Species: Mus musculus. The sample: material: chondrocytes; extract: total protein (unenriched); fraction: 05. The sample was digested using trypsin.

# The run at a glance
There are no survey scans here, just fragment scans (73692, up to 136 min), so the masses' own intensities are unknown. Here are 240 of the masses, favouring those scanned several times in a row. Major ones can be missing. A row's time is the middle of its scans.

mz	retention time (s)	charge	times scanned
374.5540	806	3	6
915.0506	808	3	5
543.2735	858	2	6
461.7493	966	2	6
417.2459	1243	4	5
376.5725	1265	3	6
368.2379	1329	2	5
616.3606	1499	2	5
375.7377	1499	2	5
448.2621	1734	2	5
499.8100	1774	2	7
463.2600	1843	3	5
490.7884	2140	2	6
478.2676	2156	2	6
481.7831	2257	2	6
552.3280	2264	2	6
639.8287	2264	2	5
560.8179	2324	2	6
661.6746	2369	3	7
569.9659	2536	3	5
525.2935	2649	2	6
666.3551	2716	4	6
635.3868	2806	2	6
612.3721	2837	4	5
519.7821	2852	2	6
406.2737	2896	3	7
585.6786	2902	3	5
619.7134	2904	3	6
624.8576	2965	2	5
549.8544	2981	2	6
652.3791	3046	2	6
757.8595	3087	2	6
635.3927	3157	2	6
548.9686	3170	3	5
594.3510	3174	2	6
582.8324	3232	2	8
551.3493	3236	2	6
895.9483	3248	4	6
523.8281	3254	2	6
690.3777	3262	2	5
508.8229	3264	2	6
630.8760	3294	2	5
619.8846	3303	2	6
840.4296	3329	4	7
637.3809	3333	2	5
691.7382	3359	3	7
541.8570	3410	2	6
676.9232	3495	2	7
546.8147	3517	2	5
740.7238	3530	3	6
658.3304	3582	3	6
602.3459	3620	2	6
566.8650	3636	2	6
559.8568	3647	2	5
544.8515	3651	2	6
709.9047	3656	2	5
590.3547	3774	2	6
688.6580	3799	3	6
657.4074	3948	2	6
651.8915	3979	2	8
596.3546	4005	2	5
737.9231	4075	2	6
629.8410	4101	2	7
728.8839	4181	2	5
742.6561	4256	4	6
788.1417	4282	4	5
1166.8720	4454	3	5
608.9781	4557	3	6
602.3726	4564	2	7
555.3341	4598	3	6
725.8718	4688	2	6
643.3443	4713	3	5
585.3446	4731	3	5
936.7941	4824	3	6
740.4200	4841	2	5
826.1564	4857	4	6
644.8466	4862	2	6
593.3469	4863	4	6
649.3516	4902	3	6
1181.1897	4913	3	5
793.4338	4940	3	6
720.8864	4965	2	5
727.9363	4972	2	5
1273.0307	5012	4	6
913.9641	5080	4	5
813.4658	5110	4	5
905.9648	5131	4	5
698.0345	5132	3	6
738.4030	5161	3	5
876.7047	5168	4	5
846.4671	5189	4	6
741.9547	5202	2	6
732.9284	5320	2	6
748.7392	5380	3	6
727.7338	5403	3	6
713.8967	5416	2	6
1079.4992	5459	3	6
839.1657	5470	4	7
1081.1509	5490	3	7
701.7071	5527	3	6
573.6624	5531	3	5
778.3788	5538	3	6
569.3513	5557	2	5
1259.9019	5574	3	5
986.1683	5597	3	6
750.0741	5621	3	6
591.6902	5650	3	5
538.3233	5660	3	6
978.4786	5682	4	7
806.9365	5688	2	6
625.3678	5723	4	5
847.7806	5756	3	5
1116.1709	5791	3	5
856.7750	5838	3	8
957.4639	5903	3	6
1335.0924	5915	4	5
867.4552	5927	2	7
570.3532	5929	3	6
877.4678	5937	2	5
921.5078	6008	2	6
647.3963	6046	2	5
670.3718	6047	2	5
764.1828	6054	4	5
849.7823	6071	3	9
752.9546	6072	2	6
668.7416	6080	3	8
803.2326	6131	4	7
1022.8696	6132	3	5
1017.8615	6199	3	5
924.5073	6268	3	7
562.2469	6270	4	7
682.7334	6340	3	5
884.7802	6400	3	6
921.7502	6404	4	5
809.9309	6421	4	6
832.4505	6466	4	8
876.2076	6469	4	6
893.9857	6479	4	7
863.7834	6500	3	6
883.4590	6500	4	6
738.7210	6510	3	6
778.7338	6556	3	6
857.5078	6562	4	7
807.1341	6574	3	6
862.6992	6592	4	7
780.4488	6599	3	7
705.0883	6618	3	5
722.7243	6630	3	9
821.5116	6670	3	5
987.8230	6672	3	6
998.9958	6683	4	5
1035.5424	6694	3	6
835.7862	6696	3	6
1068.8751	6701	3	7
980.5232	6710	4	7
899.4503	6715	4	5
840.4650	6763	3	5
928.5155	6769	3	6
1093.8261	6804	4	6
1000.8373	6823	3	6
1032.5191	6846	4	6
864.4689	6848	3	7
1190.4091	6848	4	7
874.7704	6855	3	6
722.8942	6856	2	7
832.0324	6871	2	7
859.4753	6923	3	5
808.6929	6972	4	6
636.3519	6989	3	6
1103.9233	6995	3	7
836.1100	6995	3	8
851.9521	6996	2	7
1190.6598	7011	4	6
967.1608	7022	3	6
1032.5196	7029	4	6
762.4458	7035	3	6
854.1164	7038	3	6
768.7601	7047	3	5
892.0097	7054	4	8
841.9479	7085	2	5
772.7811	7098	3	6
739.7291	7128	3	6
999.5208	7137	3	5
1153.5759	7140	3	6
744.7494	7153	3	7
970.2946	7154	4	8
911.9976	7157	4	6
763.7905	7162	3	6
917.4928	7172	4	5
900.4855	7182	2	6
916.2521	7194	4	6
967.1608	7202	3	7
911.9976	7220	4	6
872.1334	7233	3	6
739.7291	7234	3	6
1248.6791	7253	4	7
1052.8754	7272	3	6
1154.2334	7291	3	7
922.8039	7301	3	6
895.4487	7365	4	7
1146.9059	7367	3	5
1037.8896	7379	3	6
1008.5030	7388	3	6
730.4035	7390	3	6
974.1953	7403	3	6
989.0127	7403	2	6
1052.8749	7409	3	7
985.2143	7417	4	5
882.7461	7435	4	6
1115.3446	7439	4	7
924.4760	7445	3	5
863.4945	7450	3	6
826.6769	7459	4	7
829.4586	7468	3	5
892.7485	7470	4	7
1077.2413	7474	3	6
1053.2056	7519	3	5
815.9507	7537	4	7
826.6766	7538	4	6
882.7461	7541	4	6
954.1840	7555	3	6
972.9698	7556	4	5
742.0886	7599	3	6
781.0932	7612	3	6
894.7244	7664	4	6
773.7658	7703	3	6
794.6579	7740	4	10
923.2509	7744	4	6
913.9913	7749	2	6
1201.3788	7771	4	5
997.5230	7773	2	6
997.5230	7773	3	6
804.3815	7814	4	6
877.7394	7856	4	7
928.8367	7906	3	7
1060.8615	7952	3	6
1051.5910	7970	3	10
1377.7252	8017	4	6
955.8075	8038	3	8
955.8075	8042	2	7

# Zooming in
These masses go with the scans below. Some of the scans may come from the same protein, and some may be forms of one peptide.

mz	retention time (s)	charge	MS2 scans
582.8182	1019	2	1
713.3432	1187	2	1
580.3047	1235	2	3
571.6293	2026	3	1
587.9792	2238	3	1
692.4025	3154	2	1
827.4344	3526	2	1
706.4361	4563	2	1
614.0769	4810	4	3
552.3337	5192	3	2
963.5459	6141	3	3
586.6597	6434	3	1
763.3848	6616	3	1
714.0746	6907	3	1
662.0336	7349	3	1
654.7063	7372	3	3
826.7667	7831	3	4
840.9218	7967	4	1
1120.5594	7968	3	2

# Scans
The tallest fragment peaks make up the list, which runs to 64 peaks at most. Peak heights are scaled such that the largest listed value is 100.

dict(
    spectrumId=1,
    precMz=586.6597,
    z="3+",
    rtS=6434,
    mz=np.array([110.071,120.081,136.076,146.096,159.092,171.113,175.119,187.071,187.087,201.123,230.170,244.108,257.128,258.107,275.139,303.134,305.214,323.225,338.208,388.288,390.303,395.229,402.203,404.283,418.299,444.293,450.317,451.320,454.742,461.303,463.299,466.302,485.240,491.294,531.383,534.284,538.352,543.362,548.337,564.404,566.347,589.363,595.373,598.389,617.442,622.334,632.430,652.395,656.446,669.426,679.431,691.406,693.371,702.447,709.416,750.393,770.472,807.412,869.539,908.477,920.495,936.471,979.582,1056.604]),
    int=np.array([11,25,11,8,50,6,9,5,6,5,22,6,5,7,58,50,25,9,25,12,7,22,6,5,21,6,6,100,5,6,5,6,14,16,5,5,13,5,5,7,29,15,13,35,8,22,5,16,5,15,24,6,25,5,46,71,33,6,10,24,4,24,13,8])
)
Best candidate: [+304.2071]-WMAGWLGGGSK[+304.2071], probability 99%
Fragment assignments: 159.092 Imm-W, 305.214 tag ion, 451.320 y1, 463.299 a1, 491.294 b1, 538.352 y2, 595.373 y3, 622.334 b2, 652.395 y4, 691.406 y5-H2O, 693.371 b3, 709.416 y5, 750.393 b4, 908.477 a5, 936.471 b5

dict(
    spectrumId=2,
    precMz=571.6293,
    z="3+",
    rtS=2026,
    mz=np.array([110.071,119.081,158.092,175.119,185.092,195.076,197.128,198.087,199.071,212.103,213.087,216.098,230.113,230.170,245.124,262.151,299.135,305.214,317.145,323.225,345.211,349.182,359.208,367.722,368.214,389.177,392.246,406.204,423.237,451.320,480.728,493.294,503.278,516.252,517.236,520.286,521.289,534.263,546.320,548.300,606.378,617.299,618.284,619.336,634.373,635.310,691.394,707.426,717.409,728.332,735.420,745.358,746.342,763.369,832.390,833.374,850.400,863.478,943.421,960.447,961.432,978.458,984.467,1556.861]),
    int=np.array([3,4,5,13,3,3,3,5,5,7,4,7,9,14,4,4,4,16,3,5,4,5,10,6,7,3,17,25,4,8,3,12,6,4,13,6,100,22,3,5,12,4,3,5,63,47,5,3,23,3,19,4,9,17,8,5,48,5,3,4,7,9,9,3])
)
Best candidate: [+304.2071]-SELTQSQTQGSSR, probability 99%
Fragment assignments: 158.092 y1-NH3, 175.119 y1, 198.087 internal QS-H2O, 212.103 internal TQ-H2O, 216.098 internal QS, 230.113 internal TQ, 245.124 y2-NH3, 262.151 y2, 299.135 internal TQS-H2O, 305.214 tag ion, 317.145 internal TQS, 349.182 y3, 389.177 y4-NH3, 392.246 b1, 406.204 y4, 480.728 y9-H2O++, 493.294 a2, 503.278 b2-H2O, 516.252 y5-H2O, 517.236 y5-NH3, 521.289 b2, 534.263 y5, 606.378 a3, 617.299 y6-H2O, 618.284 y6-NH3, 634.373 b3, 635.310 y6, 707.426 a4, 717.409 b4-H2O, 735.420 b4, 745.358 y7-H2O, 746.342 y7-NH3, 763.369 y7, 832.390 y8-H2O, 833.374 y8-NH3, 850.400 y8, 863.478 b5, 960.447 y9-H2O, 961.432 y9-NH3, 978.458 y9

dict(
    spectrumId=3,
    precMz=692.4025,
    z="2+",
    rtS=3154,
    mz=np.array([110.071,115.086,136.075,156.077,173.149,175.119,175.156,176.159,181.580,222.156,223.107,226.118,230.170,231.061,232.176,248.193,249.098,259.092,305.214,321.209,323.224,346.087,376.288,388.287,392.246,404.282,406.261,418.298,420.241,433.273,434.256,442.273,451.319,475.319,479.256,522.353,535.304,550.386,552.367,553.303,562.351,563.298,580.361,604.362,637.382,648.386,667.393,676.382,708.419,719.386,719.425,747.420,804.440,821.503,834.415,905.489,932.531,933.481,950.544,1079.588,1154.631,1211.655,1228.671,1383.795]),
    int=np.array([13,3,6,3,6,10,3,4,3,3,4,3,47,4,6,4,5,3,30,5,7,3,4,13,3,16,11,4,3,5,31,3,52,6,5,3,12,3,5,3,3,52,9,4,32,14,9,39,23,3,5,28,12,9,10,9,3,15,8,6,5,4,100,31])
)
Best candidate: [+304.2071]-EELAGEK[+304.2071], probability 99%
Fragment assignments: 305.214 tag ion, 406.261 a1, 434.256 b1, 451.319 y1, 535.304 a2, 562.351 y2-H2O, 563.298 b2, 580.361 y2, 637.382 y3, 648.386 a3, 676.382 b3, 708.419 y4, 719.425 a4, 747.420 b4, 804.440 b5, 821.503 y5, 905.489 a6, 932.531 y6-H2O, 933.481 b6, 950.544 y6, 1383.795 parent

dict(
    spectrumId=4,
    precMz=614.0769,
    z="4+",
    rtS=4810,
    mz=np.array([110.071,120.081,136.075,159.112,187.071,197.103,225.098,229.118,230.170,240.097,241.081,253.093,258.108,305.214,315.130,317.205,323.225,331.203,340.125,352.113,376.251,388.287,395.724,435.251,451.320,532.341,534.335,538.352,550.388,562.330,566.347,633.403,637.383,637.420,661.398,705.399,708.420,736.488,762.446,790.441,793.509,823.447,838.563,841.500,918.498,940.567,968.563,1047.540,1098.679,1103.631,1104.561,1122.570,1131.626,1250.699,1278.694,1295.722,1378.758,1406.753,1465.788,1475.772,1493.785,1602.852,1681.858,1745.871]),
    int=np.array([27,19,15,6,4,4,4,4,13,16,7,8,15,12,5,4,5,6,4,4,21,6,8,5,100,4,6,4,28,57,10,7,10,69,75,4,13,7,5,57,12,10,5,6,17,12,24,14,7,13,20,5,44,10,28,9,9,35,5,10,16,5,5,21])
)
Best candidate: [+304.2071]-RGFGFVYFQSHDAADK[+304.2071], probability 99%
Fragment assignments: 110.071 Imm-H, 120.081 Imm-F, 136.075 Imm-Y, 187.071 internal DA, 197.103 internal SH-CO, 225.098 internal SH, 253.093 internal HD, 258.108 internal DAA, 305.214 tag ion, 340.125 internal SHD, 435.251 b5++, 451.320 y1, 566.347 y2, 637.383 y3, 705.399 b4-NH3, 708.420 y4, 823.447 y5, 940.567 a6, 968.563 b6, 1047.540 y7, 1103.631 a7, 1131.626 b7, 1250.699 a8, 1278.694 b8, 1378.758 a9, 1406.753 b9, 1465.788 a10, 1475.772 b10-H2O, 1493.785 b10, 1745.871 b12
Probably mixed in: [+304.2071]-AWVEQEGVSVK[+304.2071], charge 3, m/z 614.02; its peaks: 550.388 y2, 562.330 b2, 637.420 y3, 661.398 b3, 736.488 y4, 790.441 b4, 793.509 y5, 918.498 b5, 1104.561 b7

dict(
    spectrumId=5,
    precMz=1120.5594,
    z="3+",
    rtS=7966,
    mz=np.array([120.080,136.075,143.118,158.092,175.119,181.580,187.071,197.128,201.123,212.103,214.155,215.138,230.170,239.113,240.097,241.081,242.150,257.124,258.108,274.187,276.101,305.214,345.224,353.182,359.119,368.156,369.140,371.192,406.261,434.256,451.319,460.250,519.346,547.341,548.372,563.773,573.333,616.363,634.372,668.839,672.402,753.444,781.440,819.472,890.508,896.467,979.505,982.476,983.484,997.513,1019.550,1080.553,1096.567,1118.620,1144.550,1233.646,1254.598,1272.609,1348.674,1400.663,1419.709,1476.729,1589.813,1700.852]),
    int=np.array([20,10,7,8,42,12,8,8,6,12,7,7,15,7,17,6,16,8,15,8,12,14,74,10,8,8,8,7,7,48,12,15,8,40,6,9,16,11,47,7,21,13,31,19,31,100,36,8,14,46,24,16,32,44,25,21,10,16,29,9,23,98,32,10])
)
Best candidate: [+304.2071]-EISFDTM[+15.9949]QQELQIGADDVEAFVIDAVR, probability 99%
Fragment assignments: 120.080 Imm-F, 158.092 y1-NH3, 175.119 y1, 187.071 internal AD, 201.123 internal IS, 214.155 internal LQ-CO, 240.097 internal QE-H2O, 242.150 internal LQ, 257.124 internal QQ, 258.108 internal QE, 274.187 y2, 276.101 internal M[+15.9949]Q, 305.214 tag ion, 345.224 y3, 353.182 internal QEL-H2O, 359.119 internal GADD, 371.192 internal QEL, 406.261 a1, 434.256 b1, 460.250 y4, 519.346 a2, 547.341 b2, 573.333 y5, 616.363 b3-H2O, 634.372 b3, 672.402 y6, 753.444 a4, 781.440 b4, 819.472 y7, 890.508 y8, 896.467 b5, 979.505 b6-H2O, 997.513 b6, 1019.550 y9, 1080.553 b7-CH4SO, 1118.620 y10, 1144.550 b7, 1233.646 y11, 1254.598 b8-H2O, 1272.609 b8, 1348.674 y12, 1400.663 b9, 1419.709 y13, 1476.729 y14, 1589.813 y15, 1700.852 y16-NH3

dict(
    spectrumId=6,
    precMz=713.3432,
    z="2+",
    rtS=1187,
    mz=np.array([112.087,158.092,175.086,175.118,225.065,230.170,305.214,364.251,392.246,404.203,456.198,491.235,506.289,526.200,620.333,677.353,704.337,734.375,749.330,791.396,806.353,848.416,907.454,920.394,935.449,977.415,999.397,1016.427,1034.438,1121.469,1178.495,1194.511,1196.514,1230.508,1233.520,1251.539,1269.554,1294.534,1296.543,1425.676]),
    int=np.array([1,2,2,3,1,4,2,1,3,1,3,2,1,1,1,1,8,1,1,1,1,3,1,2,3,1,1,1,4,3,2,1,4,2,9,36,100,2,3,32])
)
Best candidate: [+304.2071]-SGGGGGGGGSW[+15.9949]GGR, probability 70%
Fragment assignments: 112.087 Imm-R-NH3, 158.092 y1-NH3, 175.118 y1, 305.214 tag ion, 364.251 a1, 392.246 b1, 491.235 y4, 506.289 b3, 620.333 b5, 677.353 b6, 704.337 parent-H2O++, 734.375 b7, 749.330 y8, 791.396 b8, 806.353 y9, 848.416 b9, 907.454 a10, 920.394 y11, 935.449 b10, 977.415 y12, 1016.427 y13-H2O, 1034.438 y13, 1425.676 parent

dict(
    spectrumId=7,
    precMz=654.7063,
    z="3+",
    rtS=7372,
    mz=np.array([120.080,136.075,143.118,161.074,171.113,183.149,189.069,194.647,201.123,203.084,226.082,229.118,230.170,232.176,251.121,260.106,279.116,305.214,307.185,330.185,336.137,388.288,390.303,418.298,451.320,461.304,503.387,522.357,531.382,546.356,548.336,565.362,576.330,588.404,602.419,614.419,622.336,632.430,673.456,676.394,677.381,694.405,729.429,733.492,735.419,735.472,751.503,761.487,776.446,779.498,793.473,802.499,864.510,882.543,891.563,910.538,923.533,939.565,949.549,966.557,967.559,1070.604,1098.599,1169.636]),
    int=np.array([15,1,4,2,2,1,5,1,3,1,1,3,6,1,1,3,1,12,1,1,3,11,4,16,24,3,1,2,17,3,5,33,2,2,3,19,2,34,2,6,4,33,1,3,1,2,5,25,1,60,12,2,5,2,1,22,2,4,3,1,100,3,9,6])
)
Best candidate: [+304.2071]-LLTFMGMAVENK[+304.2071], probability 99%
Fragment assignments: 120.080 Imm-F, 143.118 internal AV-CO, 161.074 internal MG-CO, 171.113 internal AV, 189.069 internal MG, 201.123 internal VE-CO, 203.084 internal MA, 229.118 internal VE, 251.121 internal FM-CO, 260.106 internal GMA, 279.116 internal FM, 305.214 tag ion, 336.137 internal FMG, 390.303 a1, 418.298 b1, 451.320 y1, 503.387 a2, 531.382 b2, 548.336 y2-NH3, 565.362 y2, 614.419 b3-H2O, 632.430 b3, 676.394 y3-H2O, 677.381 y3-NH3, 694.405 y3, 751.503 a4, 761.487 b4-H2O, 776.446 y4-NH3, 779.498 b4, 793.473 y4, 864.510 y5, 882.543 a5, 910.538 b5, 939.565 a6, 949.549 b6-H2O, 967.559 b6, 1070.604 a7, 1098.599 b7, 1169.636 b8

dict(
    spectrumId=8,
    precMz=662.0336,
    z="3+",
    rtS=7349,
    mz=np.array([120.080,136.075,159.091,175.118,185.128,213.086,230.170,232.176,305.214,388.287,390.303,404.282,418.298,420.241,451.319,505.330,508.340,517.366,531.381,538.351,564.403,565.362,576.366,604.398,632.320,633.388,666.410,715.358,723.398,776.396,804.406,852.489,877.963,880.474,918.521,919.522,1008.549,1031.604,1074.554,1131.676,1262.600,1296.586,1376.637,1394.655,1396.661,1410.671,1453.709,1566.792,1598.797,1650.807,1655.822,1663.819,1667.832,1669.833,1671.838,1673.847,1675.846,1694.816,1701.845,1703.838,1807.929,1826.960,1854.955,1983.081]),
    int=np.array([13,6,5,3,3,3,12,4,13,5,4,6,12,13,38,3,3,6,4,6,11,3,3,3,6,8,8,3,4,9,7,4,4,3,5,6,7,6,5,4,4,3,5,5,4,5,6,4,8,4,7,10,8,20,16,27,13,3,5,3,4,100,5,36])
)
Best candidate: [+304.2071]-LLTFMGMAVENK[+304.2071] and a sodium ion in place of a proton (+21.982 Da), position not fixed by the fragments, probability 40%
Fragment assignments: 120.080 Imm-F, 305.214 tag ion, 390.303 a1, 418.298 b1, 451.319 y1, 531.381 b2, 565.362 y2, 1074.554 y7, 1453.709 y10, 1566.792 y11

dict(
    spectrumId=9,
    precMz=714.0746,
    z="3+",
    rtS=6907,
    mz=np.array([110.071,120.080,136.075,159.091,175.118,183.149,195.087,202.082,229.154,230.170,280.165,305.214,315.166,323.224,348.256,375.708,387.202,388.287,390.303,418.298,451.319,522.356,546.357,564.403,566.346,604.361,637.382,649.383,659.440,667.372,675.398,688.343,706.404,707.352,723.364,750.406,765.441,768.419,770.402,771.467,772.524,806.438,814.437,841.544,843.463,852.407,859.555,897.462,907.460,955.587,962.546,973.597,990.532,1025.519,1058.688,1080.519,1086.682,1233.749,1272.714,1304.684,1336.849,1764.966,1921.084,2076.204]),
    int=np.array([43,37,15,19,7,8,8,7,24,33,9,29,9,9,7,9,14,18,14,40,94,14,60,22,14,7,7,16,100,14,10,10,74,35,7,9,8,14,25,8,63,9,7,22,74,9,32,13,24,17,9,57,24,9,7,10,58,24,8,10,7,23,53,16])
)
Best candidate: [+304.2071]-LQLLSNLFHGM[+15.9949]DK[+304.2071], probability 99%
Fragment assignments: 110.071 Imm-H, 120.080 Imm-F, 195.087 internal HG, 202.082 internal SN, 305.214 tag ion, 315.166 internal LSN, 390.303 a1, 418.298 b1, 451.319 y1, 546.357 b2, 566.346 y2, 649.383 y3-CH4SO, 659.440 b3, 706.404 y4-CH4SO, 770.402 y4, 772.524 b4, 841.544 b5-H2O, 843.463 y5-CH4SO, 859.555 b5, 907.460 y5, 955.587 b6-H2O, 973.597 b6, 990.532 y6-CH4SO, 1058.688 a7, 1086.682 b7, 1233.749 b8, 1304.684 y9-CH4SO

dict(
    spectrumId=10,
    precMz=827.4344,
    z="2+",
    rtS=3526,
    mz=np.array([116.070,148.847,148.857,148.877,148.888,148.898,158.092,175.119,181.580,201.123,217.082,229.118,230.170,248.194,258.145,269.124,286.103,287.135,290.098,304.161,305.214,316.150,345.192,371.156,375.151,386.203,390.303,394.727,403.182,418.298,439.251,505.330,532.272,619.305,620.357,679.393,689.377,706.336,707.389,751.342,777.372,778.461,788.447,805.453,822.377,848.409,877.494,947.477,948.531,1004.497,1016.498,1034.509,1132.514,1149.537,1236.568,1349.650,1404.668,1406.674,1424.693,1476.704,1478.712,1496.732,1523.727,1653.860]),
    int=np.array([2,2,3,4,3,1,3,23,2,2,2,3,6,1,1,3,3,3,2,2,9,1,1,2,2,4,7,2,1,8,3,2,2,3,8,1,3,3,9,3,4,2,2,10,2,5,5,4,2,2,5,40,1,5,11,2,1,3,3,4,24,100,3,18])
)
Best candidate: [+304.2071]-LSDSVAASSEVER, probability 99%
Fragment assignments: 158.092 y1-NH3, 175.119 y1, 201.123 internal EV-CO, 217.082 internal SE, 229.118 internal EV, 258.145 internal SVA, 287.135 y2-NH3, 290.098 internal SDS, 304.161 y2, 305.214 tag ion, 316.150 internal SEV, 375.151 internal ASSE, 386.203 y3-NH3, 390.303 a1, 403.182 internal SSEV, 418.298 b1, 505.330 b2, 532.272 y4, 619.305 y5, 620.357 b3, 679.393 a4, 689.377 b4-H2O, 706.336 y6, 707.389 b4, 777.372 y7, 788.447 b5-H2O, 848.409 y8, 877.494 b6, 947.477 y9, 948.531 b7, 1016.498 y10-H2O, 1034.509 y10, 1132.514 y11-NH3, 1149.537 y11, 1236.568 y12, 1653.860 parent

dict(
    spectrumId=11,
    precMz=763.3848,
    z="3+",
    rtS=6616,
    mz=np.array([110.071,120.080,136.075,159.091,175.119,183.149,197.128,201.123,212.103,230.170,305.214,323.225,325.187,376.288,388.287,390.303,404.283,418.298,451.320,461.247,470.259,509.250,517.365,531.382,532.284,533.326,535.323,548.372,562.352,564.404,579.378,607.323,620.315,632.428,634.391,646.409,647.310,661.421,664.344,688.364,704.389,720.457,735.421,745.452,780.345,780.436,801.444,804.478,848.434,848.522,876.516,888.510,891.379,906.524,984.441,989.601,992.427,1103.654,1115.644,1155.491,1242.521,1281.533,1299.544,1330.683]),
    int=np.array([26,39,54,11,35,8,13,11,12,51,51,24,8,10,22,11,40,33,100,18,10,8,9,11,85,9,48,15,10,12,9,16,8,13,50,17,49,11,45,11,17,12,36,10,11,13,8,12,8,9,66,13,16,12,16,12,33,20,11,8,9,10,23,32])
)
Best candidate: [+304.2071]-VMVELLGSYTEDN[+0.9840]ASQAR, probability 99%
Fragment assignments: 136.075 Imm-Y, 175.119 y1, 305.214 tag ion, 376.288 a1, 404.283 b1, 461.247 y4, 532.284 y5, 535.323 b2, 634.391 b3, 647.310 y6, 848.522 a5, 876.516 b5, 891.379 y8, 989.601 b6, 992.427 y9, 1115.644 b8-H2O, 1155.491 y10, 1242.521 y11, 1281.533 y12-H2O, 1299.544 y12

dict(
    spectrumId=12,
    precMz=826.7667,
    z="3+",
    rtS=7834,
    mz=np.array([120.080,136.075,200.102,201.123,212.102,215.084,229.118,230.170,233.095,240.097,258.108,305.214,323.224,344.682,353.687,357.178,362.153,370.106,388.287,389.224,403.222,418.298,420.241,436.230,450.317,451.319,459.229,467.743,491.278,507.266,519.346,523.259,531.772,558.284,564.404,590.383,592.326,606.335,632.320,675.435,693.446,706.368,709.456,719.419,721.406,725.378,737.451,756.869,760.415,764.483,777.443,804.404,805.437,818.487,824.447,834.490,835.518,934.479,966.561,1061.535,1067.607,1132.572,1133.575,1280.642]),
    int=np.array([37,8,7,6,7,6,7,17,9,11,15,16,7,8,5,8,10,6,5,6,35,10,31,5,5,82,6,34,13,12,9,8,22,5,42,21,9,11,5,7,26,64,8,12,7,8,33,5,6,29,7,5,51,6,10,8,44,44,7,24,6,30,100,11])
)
Best candidate: [+304.2071]-N[+0.9840]ATNVEQAFMTMAAEIK[+304.2071], probability 99%
Fragment assignments: 120.080 Imm-F, 200.102 internal QA, 201.123 internal VE-CO, 215.084 internal MT-H2O, 229.118 internal VE, 233.095 internal MT, 240.097 internal EQ-H2O, 258.108 internal EQ, 305.214 tag ion, 357.178 internal VEQ, 420.241 b1, 451.319 y1, 491.278 b2, 564.404 y2, 592.326 b3, 675.435 y3-H2O, 693.446 y3, 706.368 b4, 764.483 y4, 777.443 a5, 805.437 b5, 818.487 y5-NH3, 835.518 y5, 934.479 b6, 966.561 y6, 1067.607 y7, 1133.575 b8, 1280.642 b9

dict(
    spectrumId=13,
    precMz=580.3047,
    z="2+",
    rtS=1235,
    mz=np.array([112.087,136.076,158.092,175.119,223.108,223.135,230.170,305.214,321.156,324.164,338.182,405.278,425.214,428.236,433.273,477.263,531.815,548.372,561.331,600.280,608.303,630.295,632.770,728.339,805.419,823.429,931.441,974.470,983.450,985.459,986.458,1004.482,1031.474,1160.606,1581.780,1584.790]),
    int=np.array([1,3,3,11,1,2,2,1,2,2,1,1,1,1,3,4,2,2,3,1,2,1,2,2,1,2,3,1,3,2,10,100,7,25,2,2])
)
Best candidate: [+304.2071]-QQSSSYR, probability 90%
Fragment assignments: 112.087 Imm-R-NH3, 136.076 Imm-Y, 158.092 y1-NH3, 175.119 y1, 305.214 tag ion, 321.156 y2-NH3, 338.182 y2, 405.278 a1, 425.214 y3, 433.273 b1, 561.331 b2

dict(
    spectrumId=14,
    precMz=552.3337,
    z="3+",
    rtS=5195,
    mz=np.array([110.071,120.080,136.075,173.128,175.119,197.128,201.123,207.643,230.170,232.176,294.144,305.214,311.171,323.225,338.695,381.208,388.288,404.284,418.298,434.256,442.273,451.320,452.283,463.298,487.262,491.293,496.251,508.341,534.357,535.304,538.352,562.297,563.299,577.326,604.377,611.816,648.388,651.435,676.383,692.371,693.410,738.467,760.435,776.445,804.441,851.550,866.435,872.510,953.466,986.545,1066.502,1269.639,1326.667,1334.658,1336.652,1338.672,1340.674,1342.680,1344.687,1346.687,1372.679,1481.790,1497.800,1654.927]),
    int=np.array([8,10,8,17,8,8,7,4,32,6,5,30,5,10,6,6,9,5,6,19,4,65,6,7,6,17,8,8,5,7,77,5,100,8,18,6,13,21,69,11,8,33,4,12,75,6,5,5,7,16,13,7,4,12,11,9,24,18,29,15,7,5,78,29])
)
Best candidate: [+304.2071]-EELQISLSK[+304.2071], probability 99%
Fragment assignments: 173.128 internal IS-CO, 201.123 internal IS, 305.214 tag ion, 434.256 b1, 451.320 y1, 535.304 a2, 538.352 y2, 563.299 b2, 648.388 a3, 651.435 y3, 676.383 b3, 738.467 y4, 776.445 a4, 804.441 b4, 851.550 y5, 986.545 b6-H2O

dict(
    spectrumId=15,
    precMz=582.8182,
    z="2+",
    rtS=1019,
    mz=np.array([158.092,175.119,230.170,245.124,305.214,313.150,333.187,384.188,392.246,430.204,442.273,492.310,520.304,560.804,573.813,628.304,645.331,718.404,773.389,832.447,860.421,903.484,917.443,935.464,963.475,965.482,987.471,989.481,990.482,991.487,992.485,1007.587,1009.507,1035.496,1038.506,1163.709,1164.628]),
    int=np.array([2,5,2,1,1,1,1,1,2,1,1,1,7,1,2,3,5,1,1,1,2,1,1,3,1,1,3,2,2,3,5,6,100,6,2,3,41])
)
Best candidate: [+304.2071]-SQPTNASR, probability 99%
Fragment assignments: 158.092 y1-NH3, 175.119 y1, 245.124 y2-NH3, 305.214 tag ion, 333.187 y3, 392.246 b1, 430.204 y4-NH3, 492.310 a2, 520.304 b2, 573.813 parent-H2O++, 628.304 y6-NH3, 645.331 y6, 718.404 b4, 773.389 y7, 832.447 b5, 903.484 b6, 1164.628 parent

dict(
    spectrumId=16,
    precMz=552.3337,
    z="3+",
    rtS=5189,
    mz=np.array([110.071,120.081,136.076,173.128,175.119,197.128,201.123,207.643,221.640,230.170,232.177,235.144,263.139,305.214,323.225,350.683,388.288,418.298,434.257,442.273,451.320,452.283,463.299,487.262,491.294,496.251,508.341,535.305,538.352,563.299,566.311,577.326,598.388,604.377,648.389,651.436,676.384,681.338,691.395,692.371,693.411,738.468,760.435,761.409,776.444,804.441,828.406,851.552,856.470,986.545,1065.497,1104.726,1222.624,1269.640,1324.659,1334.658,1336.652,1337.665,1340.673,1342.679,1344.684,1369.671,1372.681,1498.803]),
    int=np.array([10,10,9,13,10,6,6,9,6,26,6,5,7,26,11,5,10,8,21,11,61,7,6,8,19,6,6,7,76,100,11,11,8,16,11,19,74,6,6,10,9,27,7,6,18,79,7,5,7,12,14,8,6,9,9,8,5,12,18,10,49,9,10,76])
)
The same precursor as scan 14 and at about the same time. The peaks in common include scan 14's b2, b3, b4, y1, y2, y3, y4 and y5.
Best candidate: [+304.2071]-EELQISLSK[+304.2071], probability 99%
Fragment assignments: 173.128 internal IS-CO, 201.123 internal IS, 305.214 tag ion, 434.257 b1, 451.320 y1, 535.305 a2, 538.352 y2, 563.299 b2, 648.389 a3, 651.436 y3, 676.384 b3, 738.468 y4, 776.444 a4, 804.441 b4, 851.552 y5, 986.545 b6-H2O

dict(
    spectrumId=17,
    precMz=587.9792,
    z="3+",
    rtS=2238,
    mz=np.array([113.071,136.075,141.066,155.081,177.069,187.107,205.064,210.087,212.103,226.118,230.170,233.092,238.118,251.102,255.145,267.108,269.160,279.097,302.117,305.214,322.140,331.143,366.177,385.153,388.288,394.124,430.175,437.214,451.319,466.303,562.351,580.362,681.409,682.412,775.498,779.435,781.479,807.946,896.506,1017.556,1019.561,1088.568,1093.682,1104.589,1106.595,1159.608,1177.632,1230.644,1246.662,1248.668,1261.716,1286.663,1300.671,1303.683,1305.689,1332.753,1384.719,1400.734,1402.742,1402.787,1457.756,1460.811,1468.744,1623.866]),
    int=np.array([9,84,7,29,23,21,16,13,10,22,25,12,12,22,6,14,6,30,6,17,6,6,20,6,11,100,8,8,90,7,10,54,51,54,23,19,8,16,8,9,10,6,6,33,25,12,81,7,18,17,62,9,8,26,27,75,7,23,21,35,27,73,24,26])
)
Best candidate: M[+15.9949]GPGAASGGERPNLK[+304.2071], probability 99%
Fragment assignments: 141.066 b2-CH4SO, 177.069 a2, 205.064 b2, 212.103 internal GPG, 226.118 internal PGA, 238.118 b3-CH4SO, 302.117 b3, 305.214 tag ion, 366.177 b5-CH4SO, 430.175 b5, 437.214 b6-CH4SO, 451.319 y1, 466.303 y5++, 775.498 y4, 779.435 y13++, 807.946 y14++, 1261.716 y9, 1332.753 y10, 1460.811 y12

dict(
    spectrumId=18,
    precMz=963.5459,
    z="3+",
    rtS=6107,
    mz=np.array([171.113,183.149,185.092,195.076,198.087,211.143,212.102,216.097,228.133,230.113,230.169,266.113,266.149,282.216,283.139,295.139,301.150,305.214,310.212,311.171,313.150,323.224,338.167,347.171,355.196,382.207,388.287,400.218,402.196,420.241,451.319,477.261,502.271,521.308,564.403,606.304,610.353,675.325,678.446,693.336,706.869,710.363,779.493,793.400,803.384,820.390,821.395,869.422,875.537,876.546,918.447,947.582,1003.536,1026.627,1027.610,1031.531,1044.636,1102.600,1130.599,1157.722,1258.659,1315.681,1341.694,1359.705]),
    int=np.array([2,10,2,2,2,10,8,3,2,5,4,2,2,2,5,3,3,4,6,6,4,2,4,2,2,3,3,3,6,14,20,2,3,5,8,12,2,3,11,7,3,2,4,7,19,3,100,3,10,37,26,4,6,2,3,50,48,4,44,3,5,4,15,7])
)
Best candidate: unassigned

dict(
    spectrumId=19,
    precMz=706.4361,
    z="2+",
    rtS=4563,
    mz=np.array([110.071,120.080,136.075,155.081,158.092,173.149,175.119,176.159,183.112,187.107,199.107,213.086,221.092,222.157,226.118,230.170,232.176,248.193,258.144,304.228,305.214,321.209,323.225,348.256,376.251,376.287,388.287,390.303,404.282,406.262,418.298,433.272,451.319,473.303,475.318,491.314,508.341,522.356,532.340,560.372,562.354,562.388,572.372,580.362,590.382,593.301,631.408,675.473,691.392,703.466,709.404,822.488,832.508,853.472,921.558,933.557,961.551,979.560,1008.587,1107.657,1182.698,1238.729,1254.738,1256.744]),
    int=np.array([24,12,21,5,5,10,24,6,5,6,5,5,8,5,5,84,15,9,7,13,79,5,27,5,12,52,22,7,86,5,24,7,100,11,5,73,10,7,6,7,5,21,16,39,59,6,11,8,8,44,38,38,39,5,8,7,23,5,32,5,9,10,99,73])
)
Best candidate: [+304.2071]-VSVLEEK[+304.2071], probability 99%
Fragment assignments: 187.107 internal SV, 305.214 tag ion, 376.287 a1, 404.282 b1, 451.319 y1, 473.303 b2-H2O, 491.314 b2, 562.354 y2-H2O, 562.388 a3, 572.372 b3-H2O, 580.362 y2, 590.382 b3, 675.473 a4, 691.392 y3-H2O, 703.466 b4, 709.404 y3, 822.488 y4, 832.508 b5, 921.558 y5, 933.557 a6, 961.551 b6, 1008.587 y6

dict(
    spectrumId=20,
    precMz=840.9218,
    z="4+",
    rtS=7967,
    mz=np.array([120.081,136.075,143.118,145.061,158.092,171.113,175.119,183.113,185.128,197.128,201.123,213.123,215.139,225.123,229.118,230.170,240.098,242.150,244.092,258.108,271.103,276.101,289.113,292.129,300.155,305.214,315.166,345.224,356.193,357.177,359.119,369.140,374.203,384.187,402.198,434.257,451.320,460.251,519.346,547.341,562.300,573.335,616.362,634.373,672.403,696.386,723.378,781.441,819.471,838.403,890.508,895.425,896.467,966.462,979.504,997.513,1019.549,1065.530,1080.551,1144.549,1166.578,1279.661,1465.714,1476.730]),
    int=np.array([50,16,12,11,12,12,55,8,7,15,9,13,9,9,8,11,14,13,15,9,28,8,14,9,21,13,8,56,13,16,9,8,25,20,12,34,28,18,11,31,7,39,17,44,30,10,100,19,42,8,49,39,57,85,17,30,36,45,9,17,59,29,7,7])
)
Best candidate: [+304.2071]-EISFDTM[+15.9949]QQELQIGADDVEAFVIDAVR selected as M+1, probability 99%
Fragment assignments: 120.081 Imm-F, 143.118 internal IG-CO, 158.092 y1-NH3, 171.113 internal IG, 175.119 y1, 183.113 internal IS-H2O, 201.123 internal IS, 229.118 internal VE, 240.098 internal QE-H2O, 242.150 internal LQ, 244.092 internal GAD, 258.108 internal QE, 276.101 internal M[+15.9949]Q, 300.155 internal VEA, 305.214 tag ion, 345.224 y3, 357.177 internal IGAD, 359.119 internal GADD, 434.257 b1, 460.251 y4, 519.346 a2, 547.341 b2, 573.335 y5, 616.362 b3-H2O, 634.373 b3, 672.403 y6, 781.441 b4, 819.471 y7, 890.508 y8, 896.467 b5, 979.504 b6-H2O, 997.513 b6, 1019.549 y9, 1080.551 b7-CH4SO, 1144.549 b7, 1465.714 b10-CH4SO, 1476.730 y14

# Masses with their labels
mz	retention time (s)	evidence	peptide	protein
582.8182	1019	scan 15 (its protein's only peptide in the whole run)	[+304.2071]-SQPTNASR	Carmil1 (rests on one peptide)
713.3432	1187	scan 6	[+304.2071]-SGGGGGGGGSW[+15.9949]GGR (uncertain)	Hnrnpa0, if the peptide is right
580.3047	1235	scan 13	[+304.2071]-QQSSSYR	Trip11
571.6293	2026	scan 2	[+304.2071]-SELTQSQTQGSSR	Trip11
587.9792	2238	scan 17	M[+15.9949]GPGAASGGERPNLK[+304.2071]	Rab1b
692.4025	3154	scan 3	[+304.2071]-EELAGEK[+304.2071]	Trip11
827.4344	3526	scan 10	[+304.2071]-LSDSVAASSEVER	Trip11
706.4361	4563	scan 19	[+304.2071]-VSVLEEK[+304.2071]	Trip11
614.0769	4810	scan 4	[+304.2071]-RGFGFVYFQSHDAADK[+304.2071]	Hnrnpa0
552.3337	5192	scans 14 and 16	[+304.2071]-EELQISLSK[+304.2071]	Trip11
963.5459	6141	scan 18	unassigned	-
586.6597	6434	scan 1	[+304.2071]-WMAGWLGGGSK[+304.2071]	Trip11
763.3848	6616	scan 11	[+304.2071]-VMVELLGSYTEDN[+0.9840]ASQAR	Eif3m
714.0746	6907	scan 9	[+304.2071]-LQLLSNLFHGM[+15.9949]DK[+304.2071]	Eif3m
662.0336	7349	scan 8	[+304.2071]-LLTFMGMAVENK[+304.2071], carrying a sodium ion in place of a proton (+21.982 Da) at an undetermined site (only a guess)	Eif3m, if the peptide is right
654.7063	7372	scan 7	[+304.2071]-LLTFMGMAVENK[+304.2071]	Eif3m
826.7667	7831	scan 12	[+304.2071]-N[+0.9840]ATNVEQAFMTMAAEIK[+304.2071]	Rab1b
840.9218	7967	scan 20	[+304.2071]-EISFDTM[+15.9949]QQELQIGADDVEAFVIDAVR selected as M+1	Eif3m
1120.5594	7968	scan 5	[+304.2071]-EISFDTM[+15.9949]QQELQIGADDVEAFVIDAVR	Eif3m

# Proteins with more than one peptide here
- Scans 1, 2, 3, 10, 13, 14, 16 and 19: 7 peptides of Thyroid hormone receptor interactor 11 (Trip11, B2RY51). These scans cover residues 91-97, 439-447, 534-540, 625-637, 1370-1382, 1610-1616 and 1828-1838 of its 1976 residues.
- Scans 5, 7, 9, 11 and 20: 4 peptides of Eukaryotic translation initiation factor 3 subunit M (Eif3m, Q99JX4). These scans cover residues 103-115, 184-201 and 279-317 of its 374 residues. Scan 8 may belong here too.
- Scans 12 and 17: 2 peptides of Ras-related protein Rab-1B (Rab1b, Q9D1G1). These scans cover residues 154-170 and 173-187 of its 201 residues.